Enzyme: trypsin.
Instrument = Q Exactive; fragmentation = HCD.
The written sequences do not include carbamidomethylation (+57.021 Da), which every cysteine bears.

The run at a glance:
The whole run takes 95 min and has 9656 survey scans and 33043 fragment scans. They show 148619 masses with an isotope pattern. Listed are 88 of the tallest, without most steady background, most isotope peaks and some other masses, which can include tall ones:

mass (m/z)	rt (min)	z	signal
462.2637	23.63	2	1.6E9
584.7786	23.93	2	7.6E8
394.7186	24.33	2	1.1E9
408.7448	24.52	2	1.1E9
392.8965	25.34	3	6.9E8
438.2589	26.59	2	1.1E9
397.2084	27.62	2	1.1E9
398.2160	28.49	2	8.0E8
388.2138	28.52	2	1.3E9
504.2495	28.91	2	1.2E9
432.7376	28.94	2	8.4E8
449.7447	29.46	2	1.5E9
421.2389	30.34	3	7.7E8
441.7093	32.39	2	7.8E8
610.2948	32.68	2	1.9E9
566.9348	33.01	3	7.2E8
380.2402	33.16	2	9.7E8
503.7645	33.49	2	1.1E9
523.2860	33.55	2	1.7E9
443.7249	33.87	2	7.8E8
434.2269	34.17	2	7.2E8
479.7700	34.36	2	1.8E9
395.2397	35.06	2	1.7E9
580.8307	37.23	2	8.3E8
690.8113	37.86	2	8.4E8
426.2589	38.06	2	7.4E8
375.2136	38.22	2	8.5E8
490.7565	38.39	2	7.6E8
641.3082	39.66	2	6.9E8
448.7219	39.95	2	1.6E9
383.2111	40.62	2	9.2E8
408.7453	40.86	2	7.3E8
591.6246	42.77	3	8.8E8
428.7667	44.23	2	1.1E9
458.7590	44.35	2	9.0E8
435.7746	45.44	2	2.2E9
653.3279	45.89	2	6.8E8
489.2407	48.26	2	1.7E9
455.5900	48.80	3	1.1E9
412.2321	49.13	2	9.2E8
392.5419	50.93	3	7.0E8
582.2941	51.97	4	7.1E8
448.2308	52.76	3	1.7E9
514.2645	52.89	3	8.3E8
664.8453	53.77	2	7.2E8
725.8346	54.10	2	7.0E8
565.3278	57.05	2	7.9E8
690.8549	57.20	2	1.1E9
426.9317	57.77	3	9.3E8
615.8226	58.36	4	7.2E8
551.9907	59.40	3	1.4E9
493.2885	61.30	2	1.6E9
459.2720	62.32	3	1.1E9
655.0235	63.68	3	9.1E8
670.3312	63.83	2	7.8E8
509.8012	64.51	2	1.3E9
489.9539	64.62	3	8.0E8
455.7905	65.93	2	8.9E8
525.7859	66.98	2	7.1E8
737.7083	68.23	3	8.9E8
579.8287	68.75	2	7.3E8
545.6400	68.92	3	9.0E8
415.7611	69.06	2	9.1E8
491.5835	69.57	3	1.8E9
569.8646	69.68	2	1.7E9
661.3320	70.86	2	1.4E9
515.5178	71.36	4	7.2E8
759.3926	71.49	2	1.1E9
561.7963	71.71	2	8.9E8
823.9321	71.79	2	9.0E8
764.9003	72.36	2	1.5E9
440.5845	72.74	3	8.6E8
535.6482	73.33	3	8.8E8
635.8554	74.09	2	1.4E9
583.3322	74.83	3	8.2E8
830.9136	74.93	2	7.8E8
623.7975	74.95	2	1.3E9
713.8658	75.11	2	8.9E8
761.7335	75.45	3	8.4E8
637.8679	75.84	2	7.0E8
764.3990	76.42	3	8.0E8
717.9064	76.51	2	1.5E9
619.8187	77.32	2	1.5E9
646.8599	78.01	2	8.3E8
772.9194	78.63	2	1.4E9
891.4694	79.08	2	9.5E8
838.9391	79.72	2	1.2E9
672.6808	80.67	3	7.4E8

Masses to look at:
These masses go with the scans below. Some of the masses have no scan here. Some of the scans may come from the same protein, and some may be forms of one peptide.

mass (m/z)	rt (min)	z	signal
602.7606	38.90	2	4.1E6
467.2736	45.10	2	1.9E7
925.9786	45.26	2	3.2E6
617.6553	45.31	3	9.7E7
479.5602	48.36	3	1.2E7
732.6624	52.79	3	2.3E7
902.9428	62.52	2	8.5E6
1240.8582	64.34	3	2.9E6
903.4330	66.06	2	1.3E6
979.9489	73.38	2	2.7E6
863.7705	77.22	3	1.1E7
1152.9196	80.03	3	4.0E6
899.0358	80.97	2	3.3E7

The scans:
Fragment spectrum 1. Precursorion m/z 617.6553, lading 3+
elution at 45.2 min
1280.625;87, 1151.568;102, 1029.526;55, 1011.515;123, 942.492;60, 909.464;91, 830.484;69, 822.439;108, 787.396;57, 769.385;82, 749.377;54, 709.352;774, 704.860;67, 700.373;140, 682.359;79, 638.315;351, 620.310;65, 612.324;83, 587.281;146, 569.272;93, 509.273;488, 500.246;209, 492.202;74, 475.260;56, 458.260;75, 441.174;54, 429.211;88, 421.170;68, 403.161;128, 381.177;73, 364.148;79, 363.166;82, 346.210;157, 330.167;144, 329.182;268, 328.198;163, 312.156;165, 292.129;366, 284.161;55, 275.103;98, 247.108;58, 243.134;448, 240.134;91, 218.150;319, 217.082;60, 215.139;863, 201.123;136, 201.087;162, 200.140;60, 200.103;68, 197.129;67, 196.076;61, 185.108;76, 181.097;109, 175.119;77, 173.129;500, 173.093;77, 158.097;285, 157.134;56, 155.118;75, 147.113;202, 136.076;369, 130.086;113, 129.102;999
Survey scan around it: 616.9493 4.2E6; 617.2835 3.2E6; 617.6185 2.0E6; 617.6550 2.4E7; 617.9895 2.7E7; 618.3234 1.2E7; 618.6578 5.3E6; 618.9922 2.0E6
First choice: LESIKEGGGASLAEYQAK 0.99
Labelled peaks:
* 147.113 = y(1)+
* 218.150 = y(2)+
* 346.210 = y(3)+
* 509.273 = y(4)+
* 638.315 = y(5)+
* 709.352 = y(6)+
* 822.439 = y(7)+
* 909.464 = y(8)+
* 1151.568 = y(12)+
* 1280.625 = y(13)+
* 704.860 = y(14)++
* 243.134 = b(2)+
* 330.167 = b(3)+
* 942.492 = b(10)+
* 1029.526 = b(11)+
* 129.102 = y(1)-H2O+
* 130.086 = y(1)-NH3+
* 200.140 = y(2)-H2O+
* 201.123 = y(2)-NH3+
* 328.198 = y(3)-H2O+
* 329.182 = y(3)-NH3+
* 620.310 = y(5)-H2O+
* 312.156 = b(3)-H2O+
* 1011.515 = b(11)-H2O+
* 215.139 = a(2)+
* 173.093 = int(AE-CO)
* 200.103 = int(QA)
* 201.087 = int(AE)
* 217.082 = int(ES)
* 292.129 = int(YQ)
* 363.166 = int(YQA)
* 364.148 = int(AEY)
* 403.161 = int(EYQ-H2O)
* 421.170 = int(EYQ)
* 458.260 = int(ESIK)
* 136.076 = immonium Y

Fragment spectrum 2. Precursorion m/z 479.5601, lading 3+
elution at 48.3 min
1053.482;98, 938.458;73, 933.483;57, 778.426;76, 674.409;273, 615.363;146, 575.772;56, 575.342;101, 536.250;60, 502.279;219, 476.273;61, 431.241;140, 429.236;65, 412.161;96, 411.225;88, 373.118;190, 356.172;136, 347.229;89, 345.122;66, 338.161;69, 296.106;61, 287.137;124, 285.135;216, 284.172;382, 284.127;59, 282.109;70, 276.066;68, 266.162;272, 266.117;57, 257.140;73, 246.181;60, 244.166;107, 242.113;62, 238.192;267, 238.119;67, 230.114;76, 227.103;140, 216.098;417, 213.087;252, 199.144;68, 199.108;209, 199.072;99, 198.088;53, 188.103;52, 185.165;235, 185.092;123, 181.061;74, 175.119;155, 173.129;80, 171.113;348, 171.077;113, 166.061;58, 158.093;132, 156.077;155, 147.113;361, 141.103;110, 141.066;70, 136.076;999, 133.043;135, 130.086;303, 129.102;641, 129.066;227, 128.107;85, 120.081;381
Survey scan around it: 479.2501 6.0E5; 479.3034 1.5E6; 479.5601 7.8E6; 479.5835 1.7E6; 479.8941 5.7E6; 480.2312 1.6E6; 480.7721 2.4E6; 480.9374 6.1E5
First choice: TNAPDCYLAFHK 0.99
Labelled peaks:
* 147.113 = y(1)+
* 284.172 = y(2)+
* 431.241 = y(3)+
* 502.279 = y(4)+
* 615.363 = y(5)+
* 778.426 = y(6)+
* 938.458 = y(7)+
* 1053.482 = y(8)+
* 575.772 = y(9)++
* 216.098 = b(2)+
* 287.137 = b(3)+
* 129.102 = y(1)-H2O+
* 130.086 = y(1)-NH3+
* 266.162 = y(2)-H2O+
* 198.088 = b(2)-H2O+
* 199.072 = b(2)-NH3+
* 188.103 = a(2)+
* 284.127 = int(APD)
* 356.172 = int(AFH)
* 373.118 = int(PDC)
* 120.081 = immonium F
* 133.043 = immonium C(cam)
* 136.076 = immonium Y

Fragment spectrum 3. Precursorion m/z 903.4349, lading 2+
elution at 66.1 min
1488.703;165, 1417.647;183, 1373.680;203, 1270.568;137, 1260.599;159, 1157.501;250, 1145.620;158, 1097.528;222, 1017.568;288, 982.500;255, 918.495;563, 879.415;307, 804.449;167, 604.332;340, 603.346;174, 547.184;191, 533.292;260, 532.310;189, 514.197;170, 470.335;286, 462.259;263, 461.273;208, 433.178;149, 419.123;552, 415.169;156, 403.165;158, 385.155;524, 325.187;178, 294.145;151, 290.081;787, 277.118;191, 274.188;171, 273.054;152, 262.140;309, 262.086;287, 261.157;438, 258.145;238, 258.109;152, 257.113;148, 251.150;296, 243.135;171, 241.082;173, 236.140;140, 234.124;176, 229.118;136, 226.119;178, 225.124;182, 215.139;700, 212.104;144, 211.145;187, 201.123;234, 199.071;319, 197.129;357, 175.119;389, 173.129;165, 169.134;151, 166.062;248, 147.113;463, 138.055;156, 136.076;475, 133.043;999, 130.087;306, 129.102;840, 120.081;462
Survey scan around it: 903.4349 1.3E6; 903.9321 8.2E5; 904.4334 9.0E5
First choice: EICEEQVNSLAASIN(deam)K 0.85
Labelled peaks:
* 147.113 = y(1)+
* 262.140 = y(2)+
* 462.259 = y(4)+
* 533.292 = y(5)+
* 604.332 = y(6)+
* 804.449 = y(8)+
* 918.495 = y(9)+
* 1017.568 = y(10)+
* 1145.620 = y(11)+
* 243.135 = b(2)+
* 403.165 = b(3)+
* 129.102 = y(1)-H2O+
* 130.087 = y(1)-NH3+
* 225.124 = b(2)-H2O+
* 385.155 = b(3)-H2O+
* 514.197 = b(4)-H2O+
* 215.139 = a(2)+
* 419.123 = int(CEE)
* 547.184 = int(CEEQ)
* 133.043 = immonium C(cam)

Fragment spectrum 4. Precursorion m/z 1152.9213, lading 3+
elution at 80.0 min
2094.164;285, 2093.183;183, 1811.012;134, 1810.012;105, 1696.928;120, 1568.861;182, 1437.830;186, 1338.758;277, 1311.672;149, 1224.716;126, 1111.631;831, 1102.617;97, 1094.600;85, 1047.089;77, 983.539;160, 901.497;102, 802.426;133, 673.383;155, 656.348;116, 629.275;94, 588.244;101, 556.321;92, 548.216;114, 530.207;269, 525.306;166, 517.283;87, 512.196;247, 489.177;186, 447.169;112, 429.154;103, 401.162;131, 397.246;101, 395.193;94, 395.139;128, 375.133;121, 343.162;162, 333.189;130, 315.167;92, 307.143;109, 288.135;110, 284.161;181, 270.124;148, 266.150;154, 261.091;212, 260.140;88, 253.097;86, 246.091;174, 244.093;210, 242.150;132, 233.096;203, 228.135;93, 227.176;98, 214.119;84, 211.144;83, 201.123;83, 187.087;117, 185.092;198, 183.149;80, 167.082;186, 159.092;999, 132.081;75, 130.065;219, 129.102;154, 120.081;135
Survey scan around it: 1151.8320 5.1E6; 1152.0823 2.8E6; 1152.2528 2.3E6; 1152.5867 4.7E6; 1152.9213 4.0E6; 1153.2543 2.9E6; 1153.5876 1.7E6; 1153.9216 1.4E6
First choice: EMWTVNMNEVQPSVLQMVNLPLVERPICK at M+2 0.95
Labelled peaks:
* 307.143 = y(2)+
* 517.283 = y(4)+
* 673.383 = y(5)+
* 802.426 = y(6)+
* 901.497 = y(7)+
* 1111.631 = y(9)+
* 556.321 = y(9)++
* 1224.716 = y(10)+
* 1338.758 = y(11)+
* 1437.830 = y(12)+
* 1568.861 = y(13)+
* 1696.928 = y(14)+
* 1810.012 = y(15)+
* 2093.183 = y(18)+
* 1047.089 = y(18)++
* 261.091 = b(2)+
* 447.169 = b(3)+
* 548.216 = b(4)+
* 129.102 = y(1)-H2O+
* 1094.600 = y(9)-NH3+
* 530.207 = b(4)-H2O+
* 629.275 = b(5)-H2O+
* 233.096 = a(2)+
* 167.082 = int(PS-H2O)
* 183.149 = int(LP-CO)
* 185.092 = int(PS)
* 201.123 = int(TV)
* 211.144 = int(LP)
* 214.119 = int(VN)
* 228.135 = int(VQ)
* 242.150 = int(LQ)
* 244.093 = int(NE)
* 246.091 = int(NM)
* 260.140 = int(WT-CO)
* 266.150 = int(PSV-H2O)
* 270.124 = int(WT-H2O)
* 284.161 = int(PSV)
* 288.135 = int(WT)
* 315.167 = int(TVN)
* 343.162 = int(NEV)
* 375.133 = int(MNE)
* 397.246 = int(PSVL)
* 489.177 = int(NMNE)
* 525.306 = int(PSVLQ)
* 656.348 = int(PSVLQM)
* 159.092 = immonium W
* 1811.012 = y(15)+ 13C

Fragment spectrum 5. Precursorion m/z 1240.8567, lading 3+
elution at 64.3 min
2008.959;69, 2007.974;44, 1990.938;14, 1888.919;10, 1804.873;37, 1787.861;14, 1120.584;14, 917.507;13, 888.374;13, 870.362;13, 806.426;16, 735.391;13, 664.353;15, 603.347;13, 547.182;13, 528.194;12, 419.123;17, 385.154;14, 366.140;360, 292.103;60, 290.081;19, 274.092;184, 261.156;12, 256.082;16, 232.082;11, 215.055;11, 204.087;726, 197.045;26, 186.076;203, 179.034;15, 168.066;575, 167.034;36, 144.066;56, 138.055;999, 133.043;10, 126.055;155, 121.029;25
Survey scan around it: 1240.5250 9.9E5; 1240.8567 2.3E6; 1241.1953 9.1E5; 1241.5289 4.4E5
First choice: EICEEQVNSLAASIN(HexNAc4Hex5NeuAc1)K at M+2 0.90
Labelled peaks:
* 261.156 = y(2)+
* 603.347 = y(6)+
* 917.507 = y(9)+
* 888.374 = b(7)+
* 385.154 = b(3)-H2O+
* 870.362 = b(7)-H2O+
* 138.055 = ox HexNAc fragment
* 144.066 = ox HexNAc fragment
* 168.066 = ox HexNAc-2H2O
* 186.076 = ox HexNAc-H2O
* 204.087 = ox HexNAc
* 274.092 = ox NeuAc-H2O
* 292.103 = ox NeuAc
* 366.140 = ox HexHexNAc
* 528.194 = ox Hex2HexNAc
* 1804.873 = Y0+
* 2007.974 = Y1+
* 290.081 = int(CE)
* 419.123 = int(CEE)
* 547.182 = int(CEEQ)
* 133.043 = immonium C(cam)

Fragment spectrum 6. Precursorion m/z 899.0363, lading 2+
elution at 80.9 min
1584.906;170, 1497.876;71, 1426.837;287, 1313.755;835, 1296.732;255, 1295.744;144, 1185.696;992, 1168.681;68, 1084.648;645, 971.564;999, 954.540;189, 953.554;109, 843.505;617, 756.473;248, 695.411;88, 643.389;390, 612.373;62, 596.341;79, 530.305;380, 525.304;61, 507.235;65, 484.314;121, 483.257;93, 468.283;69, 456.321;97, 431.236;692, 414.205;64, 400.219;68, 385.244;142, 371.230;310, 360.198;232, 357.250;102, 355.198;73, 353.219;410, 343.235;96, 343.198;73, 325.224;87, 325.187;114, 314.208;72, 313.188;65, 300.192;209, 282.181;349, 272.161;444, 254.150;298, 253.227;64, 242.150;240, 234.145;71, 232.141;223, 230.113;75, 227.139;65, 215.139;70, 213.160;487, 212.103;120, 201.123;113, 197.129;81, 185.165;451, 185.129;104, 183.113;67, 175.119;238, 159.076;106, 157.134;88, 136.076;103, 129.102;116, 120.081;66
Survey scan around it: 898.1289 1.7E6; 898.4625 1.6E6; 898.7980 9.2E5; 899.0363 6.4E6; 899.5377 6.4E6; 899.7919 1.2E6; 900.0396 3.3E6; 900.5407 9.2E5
First choice: VLSALQTIQSLLVAQGR 0.99
Labelled peaks:
* 175.119 = y(1)+
* 232.141 = y(2)+
* 360.198 = y(3)+
* 431.236 = y(4)+
* 530.305 = y(5)+
* 643.389 = y(6)+
* 756.473 = y(7)+
* 843.505 = y(8)+
* 971.564 = y(9)+
* 1084.648 = y(10)+
* 1185.696 = y(11)+
* 1313.755 = y(12)+
* 1426.837 = y(13)+
* 1497.876 = y(14)+
* 1584.906 = y(15)+
* 213.160 = b(2)+
* 300.192 = b(3)+
* 371.230 = b(4)+
* 484.314 = b(5)+
* 612.373 = b(6)+
* 953.554 = y(9)-H2O+
* 954.540 = y(9)-NH3+
* 1295.744 = y(12)-H2O+
* 1296.732 = y(12)-NH3+
* 282.181 = b(3)-H2O+
* 353.219 = b(4)-H2O+
* 695.411 = b(7)-H2O+
* 185.165 = a(2)+
* 343.235 = a(4)+
* 456.321 = a(5)+
* 157.134 = int(AL-CO)
* 159.076 = int(SA)
* 183.113 = int(LS-H2O)
* 185.129 = int(AL)
* 197.129 = int(TI-H2O)
* 201.123 = int(LS)
* 212.103 = int(QT-H2O)
* 215.139 = int(TI)
* 230.113 = int(QT)
* 242.150 = int(LQ)
* 254.150 = int(LSA-H2O)
* 272.161 = int(LSA)
* 313.188 = int(ALQ)
* 314.208 = int(SLL)
* 325.187 = int(LQT-H2O)
* 343.198 = int(LQT)
* 385.244 = int(LSAL)
* 400.219 = int(SALQ)

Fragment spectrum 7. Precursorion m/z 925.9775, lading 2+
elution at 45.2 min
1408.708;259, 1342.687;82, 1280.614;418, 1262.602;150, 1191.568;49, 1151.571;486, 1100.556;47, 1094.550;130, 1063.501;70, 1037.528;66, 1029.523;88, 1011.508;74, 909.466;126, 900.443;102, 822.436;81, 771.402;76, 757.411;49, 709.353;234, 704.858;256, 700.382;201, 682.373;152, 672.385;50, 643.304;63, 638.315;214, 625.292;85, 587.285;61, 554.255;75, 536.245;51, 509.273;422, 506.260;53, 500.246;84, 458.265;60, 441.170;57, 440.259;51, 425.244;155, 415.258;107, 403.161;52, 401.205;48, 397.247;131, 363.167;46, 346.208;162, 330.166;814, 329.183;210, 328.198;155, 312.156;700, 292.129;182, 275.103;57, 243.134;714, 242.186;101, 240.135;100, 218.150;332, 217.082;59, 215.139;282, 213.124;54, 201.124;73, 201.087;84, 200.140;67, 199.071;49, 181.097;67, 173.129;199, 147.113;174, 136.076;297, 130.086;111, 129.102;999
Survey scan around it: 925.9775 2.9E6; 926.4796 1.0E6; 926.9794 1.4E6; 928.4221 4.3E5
Same neutral mass as scan 1, in a different charge state and at about the same time. Shared peaks include scan 1's y(4)+, y(5)+, y(6)+, y(7)+, y(8)+, y(12)+, y(13)+ and y(14)++.
First choice: LESIKEGGGASLAEYQAK 0.99
Labelled peaks:
* 147.113 = y(1)+
* 218.150 = y(2)+
* 346.208 = y(3)+
* 509.273 = y(4)+
* 638.315 = y(5)+
* 709.353 = y(6)+
* 822.436 = y(7)+
* 909.466 = y(8)+
* 1037.528 = y(10)+
* 1094.550 = y(11)+
* 1151.571 = y(12)+
* 1280.614 = y(13)+
* 1408.708 = y(14)+
* 704.858 = y(14)++
* 243.134 = b(2)+
* 330.166 = b(3)+
* 700.382 = b(6)+
* 757.411 = b(7)+
* 1029.523 = b(11)+
* 1342.687 = b(14)+
* 129.102 = y(1)-H2O+
* 130.086 = y(1)-NH3+
* 200.140 = y(2)-H2O+
* 201.124 = y(2)-NH3+
* 328.198 = y(3)-H2O+
* 329.183 = y(3)-NH3+
* 1262.602 = y(13)-H2O+
* 312.156 = b(3)-H2O+
* 425.244 = b(4)-H2O+
* 682.373 = b(6)-H2O+
* 1011.508 = b(11)-H2O+
* 506.260 = b(11)-H2O++
* 215.139 = a(2)+
* 199.071 = int(ES-H2O)
* 201.087 = int(AE)
* 217.082 = int(ES)
* 242.186 = int(IK)
* 292.129 = int(YQ)
* 363.167 = int(YQA)
* 401.205 = int(SLAE)
* 458.265 = int(ESIK)
* 136.076 = immonium Y

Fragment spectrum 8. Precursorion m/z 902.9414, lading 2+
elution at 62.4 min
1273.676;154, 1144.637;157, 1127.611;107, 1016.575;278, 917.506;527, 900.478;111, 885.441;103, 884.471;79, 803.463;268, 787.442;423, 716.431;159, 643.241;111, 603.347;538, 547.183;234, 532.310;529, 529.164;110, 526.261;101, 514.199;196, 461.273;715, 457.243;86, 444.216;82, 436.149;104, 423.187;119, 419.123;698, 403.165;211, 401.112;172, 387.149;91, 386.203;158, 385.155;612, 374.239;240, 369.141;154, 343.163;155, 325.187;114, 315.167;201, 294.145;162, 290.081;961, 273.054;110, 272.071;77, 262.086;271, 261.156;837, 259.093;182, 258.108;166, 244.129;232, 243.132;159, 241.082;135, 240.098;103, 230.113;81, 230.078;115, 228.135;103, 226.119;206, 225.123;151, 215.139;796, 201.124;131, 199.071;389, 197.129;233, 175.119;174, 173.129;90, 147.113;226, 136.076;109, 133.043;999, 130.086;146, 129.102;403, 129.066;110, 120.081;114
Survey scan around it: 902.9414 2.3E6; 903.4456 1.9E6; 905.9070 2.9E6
Against scan 3, this peptide measures about 0.99 Da lighter. Shared peaks include scan 3's b(2)+, b(3)+ and y(1)+. Shifted by that mass: that scan's y(2)+ to 261.156, y(4)+ to 461.273, y(5)+ to 532.310, y(6)+ to 603.347, y(8)+ to 803.463.
First choice: EICEEQVNSLAASINK 0.99
Labelled peaks:
* 147.113 = y(1)+
* 261.156 = y(2)+
* 374.239 = y(3)+
* 461.273 = y(4)+
* 532.310 = y(5)+
* 603.347 = y(6)+
* 716.431 = y(7)+
* 803.463 = y(8)+
* 917.506 = y(9)+
* 1016.575 = y(10)+
* 1144.637 = y(11)+
* 1273.676 = y(12)+
* 243.132 = b(2)+
* 403.165 = b(3)+
* 129.102 = y(1)-H2O+
* 130.086 = y(1)-NH3+
* 244.129 = y(2)-NH3+
* 900.478 = y(9)-NH3+
* 1127.611 = y(11)-NH3+
* 225.123 = b(2)-H2O+
* 385.155 = b(3)-H2O+
* 514.199 = b(4)-H2O+
* 643.241 = b(5)-H2O+
* 215.139 = a(2)+
* 173.129 = int(SL-CO)
* 201.124 = int(SL)
* 228.135 = int(QV)
* 230.113 = int(AAS)
* 240.098 = int(EQ-H2O)
* 241.082 = int(EE-H2O)
* 258.108 = int(EQ)
* 259.093 = int(EE)
* 262.086 = int(CE-CO)
* 272.071 = int(CE-H2O)
* 290.081 = int(CE)
* 315.167 = int(NSL)
* 369.141 = int(EEQ-H2O)
* 386.203 = int(NSLA)
* 387.149 = int(EEQ)
* 401.112 = int(CEE-H2O)
* 419.123 = int(CEE)
* 547.183 = int(CEEQ)
* 133.043 = immonium C(cam)

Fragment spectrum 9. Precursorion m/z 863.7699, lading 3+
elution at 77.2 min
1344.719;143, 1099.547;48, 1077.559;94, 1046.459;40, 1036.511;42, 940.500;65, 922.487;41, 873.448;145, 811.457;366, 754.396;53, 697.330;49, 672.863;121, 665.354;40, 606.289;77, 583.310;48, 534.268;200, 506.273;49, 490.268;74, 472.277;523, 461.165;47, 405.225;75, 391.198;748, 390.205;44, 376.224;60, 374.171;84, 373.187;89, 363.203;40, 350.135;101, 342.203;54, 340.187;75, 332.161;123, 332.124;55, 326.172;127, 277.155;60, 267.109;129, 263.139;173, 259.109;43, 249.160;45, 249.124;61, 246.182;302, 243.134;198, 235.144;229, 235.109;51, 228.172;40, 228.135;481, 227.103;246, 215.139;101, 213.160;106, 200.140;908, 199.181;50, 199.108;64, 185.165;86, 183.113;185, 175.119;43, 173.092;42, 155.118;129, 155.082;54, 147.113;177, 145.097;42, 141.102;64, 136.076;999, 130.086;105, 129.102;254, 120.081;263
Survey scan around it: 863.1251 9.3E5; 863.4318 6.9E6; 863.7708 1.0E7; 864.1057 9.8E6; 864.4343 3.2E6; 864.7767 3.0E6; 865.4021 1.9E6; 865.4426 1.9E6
First choice: NLYVLEFSDYPGIHEPLEPEVK at M+1 0.99
Labelled peaks:
* 147.113 = y(1)+
* 246.182 = y(2)+
* 472.277 = y(4)+
* 811.457 = y(7)+
* 940.500 = y(8)+
* 1077.559 = y(9)+
* 1344.719 = y(12)+
* 672.863 = y(12)++
* 754.396 = y(13)++
* 1099.547 = y(19)++
* 228.135 = b(2)+
* 391.198 = b(3)+
* 490.268 = b(4)+
* 129.102 = y(1)-H2O+
* 130.086 = y(1)-NH3+
* 228.172 = y(2)-H2O+
* 583.310 = y(5)-H2O+
* 922.487 = y(8)-H2O+
* 373.187 = b(3)-H2O+
* 374.171 = b(3)-NH3+
* 200.140 = a(2)+
* 363.203 = a(3)+
* 155.082 = int(PG)
* 185.165 = int(VL-CO)
* 199.108 = int(EP-CO)
* 213.160 = int(VL)
* 215.139 = int(LE-CO)
* 227.103 = int(EP)
* 235.109 = int(FS)
* 235.144 = int(YV-CO)
* 243.134 = int(LE)
* 249.160 = int(LY-CO)
* 263.139 = int(YV)
* 267.109 = int(HE)
* 277.155 = int(LY)
* 326.172 = int(PEV)
* 332.124 = int(FSD-H2O)
* 340.187 = int(EPL)
* 342.203 = int(VLE)
* 350.135 = int(FSD)
* 376.224 = int(LYV)
* 390.205 = int(LEF)
* 405.225 = int(PGIH)
* 534.268 = int(PGIHE)
* 665.354 = int(PLEPEV)
* 120.081 = immonium F
* 136.076 = immonium Y

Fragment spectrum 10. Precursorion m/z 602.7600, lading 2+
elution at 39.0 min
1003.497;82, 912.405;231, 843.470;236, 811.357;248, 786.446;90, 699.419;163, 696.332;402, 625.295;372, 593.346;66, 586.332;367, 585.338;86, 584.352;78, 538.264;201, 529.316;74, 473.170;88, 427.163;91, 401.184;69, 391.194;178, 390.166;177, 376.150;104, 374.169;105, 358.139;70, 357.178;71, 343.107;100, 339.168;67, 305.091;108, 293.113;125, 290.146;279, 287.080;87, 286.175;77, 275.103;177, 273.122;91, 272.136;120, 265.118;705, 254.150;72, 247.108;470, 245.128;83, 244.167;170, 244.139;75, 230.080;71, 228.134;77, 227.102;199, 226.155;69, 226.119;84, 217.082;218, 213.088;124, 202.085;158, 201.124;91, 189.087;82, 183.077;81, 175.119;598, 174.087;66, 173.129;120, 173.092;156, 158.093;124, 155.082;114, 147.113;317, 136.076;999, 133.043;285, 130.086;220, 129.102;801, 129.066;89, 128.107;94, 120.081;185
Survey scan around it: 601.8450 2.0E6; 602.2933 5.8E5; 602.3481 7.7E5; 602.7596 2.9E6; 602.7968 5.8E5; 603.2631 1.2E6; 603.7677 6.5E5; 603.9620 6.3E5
First choice: EYTDASFTDR 0.99
Labelled peaks:
* 175.119 = y(1)+
* 290.146 = y(2)+
* 391.194 = y(3)+
* 538.264 = y(4)+
* 625.295 = y(5)+
* 696.332 = y(6)+
* 811.357 = y(7)+
* 912.405 = y(8)+
* 293.113 = b(2)+
* 158.093 = y(1)-NH3+
* 272.136 = y(2)-H2O+
* 273.122 = y(2)-NH3+
* 374.169 = y(3)-NH3+
* 275.103 = b(2)-H2O+
* 376.150 = b(3)-H2O+
* 265.118 = a(2)+
* 189.087 = int(TD-CO)
* 217.082 = int(TD)
* 120.081 = immonium F
* 136.076 = immonium Y

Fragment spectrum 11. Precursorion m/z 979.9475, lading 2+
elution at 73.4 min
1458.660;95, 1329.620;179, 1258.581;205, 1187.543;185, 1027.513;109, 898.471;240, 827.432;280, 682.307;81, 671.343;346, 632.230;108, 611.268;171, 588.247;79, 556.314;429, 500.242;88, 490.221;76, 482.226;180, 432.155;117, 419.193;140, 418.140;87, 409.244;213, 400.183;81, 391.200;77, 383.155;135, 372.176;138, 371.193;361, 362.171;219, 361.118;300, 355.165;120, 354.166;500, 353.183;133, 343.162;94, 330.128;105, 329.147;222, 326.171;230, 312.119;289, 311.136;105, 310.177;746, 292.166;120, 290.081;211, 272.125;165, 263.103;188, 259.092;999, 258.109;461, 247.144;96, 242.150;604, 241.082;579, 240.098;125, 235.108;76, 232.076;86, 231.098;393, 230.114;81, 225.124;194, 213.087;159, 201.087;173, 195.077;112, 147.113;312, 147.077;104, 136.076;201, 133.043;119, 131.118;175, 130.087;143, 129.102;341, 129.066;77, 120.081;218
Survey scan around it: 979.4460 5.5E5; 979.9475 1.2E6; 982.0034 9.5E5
First choice: EELQEAACEAGVDFVYK at M+1 0.99
Labelled peaks:
* 147.113 = y(1)+
* 310.177 = y(2)+
* 409.244 = y(3)+
* 556.314 = y(4)+
* 671.343 = y(5)+
* 827.432 = y(7)+
* 898.471 = y(8)+
* 1027.513 = y(9)+
* 1187.543 = y(10)+
* 1258.581 = y(11)+
* 1329.620 = y(12)+
* 1458.660 = y(13)+
* 259.092 = b(2)+
* 372.176 = b(3)+
* 500.242 = b(4)+
* 129.102 = y(1)-H2O+
* 130.087 = y(1)-NH3+
* 292.166 = y(2)-H2O+
* 241.082 = b(2)-H2O+
* 354.166 = b(3)-H2O+
* 482.226 = b(4)-H2O+
* 611.268 = b(5)-H2O+
* 682.307 = b(6)-H2O+
* 231.098 = a(2)+
* 129.066 = int(AG)
* 201.087 = int(EA)
* 230.114 = int(QE-CO)
* 232.076 = int(AC)
* 235.108 = int(DF-CO)
* 240.098 = int(QE-H2O)
* 242.150 = int(LQ)
* 247.144 = int(FV)
* 258.109 = int(QE)
* 263.103 = int(DF)
* 272.125 = int(EAA)
* 290.081 = int(CE)
* 311.136 = int(QEA-H2O)
* 329.147 = int(QEA)
* 343.162 = int(AGVD)
* 353.183 = int(ELQ-H2O)
* 361.118 = int(ACE)
* 362.171 = int(VDF)
* 371.193 = int(ELQ)
* 400.183 = int(QEAA)
* 418.140 = int(CEAG)
* 419.193 = int(GVDF)
* 432.155 = int(EAAC)
* 120.081 = immonium F
* 133.043 = immonium C(cam)
* 136.076 = immonium Y

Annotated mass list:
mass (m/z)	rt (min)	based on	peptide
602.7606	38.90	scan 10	EYTDASFTDR
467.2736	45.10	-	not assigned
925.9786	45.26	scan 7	LESIKEGGGASLAEYQAK
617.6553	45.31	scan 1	LESIKEGGGASLAEYQAK
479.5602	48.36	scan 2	TNAPDCYLAFHK
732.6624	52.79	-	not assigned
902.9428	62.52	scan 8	EICEEQVNSLAASINK
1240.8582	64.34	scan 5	EICEEQVNSLAASIN(HexNAc4Hex5NeuAc1)K at M+2
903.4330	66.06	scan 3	EICEEQVNSLAASIN(deam)K
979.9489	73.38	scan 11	EELQEAACEAGVDFVYK at M+1
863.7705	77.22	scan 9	NLYVLEFSDYPGIHEPLEPEVK at M+1
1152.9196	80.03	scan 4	EMWTVNMNEVQPSVLQMVNLPLVERPICK at M+2
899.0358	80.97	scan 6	VLSALQTIQSLLVAQGR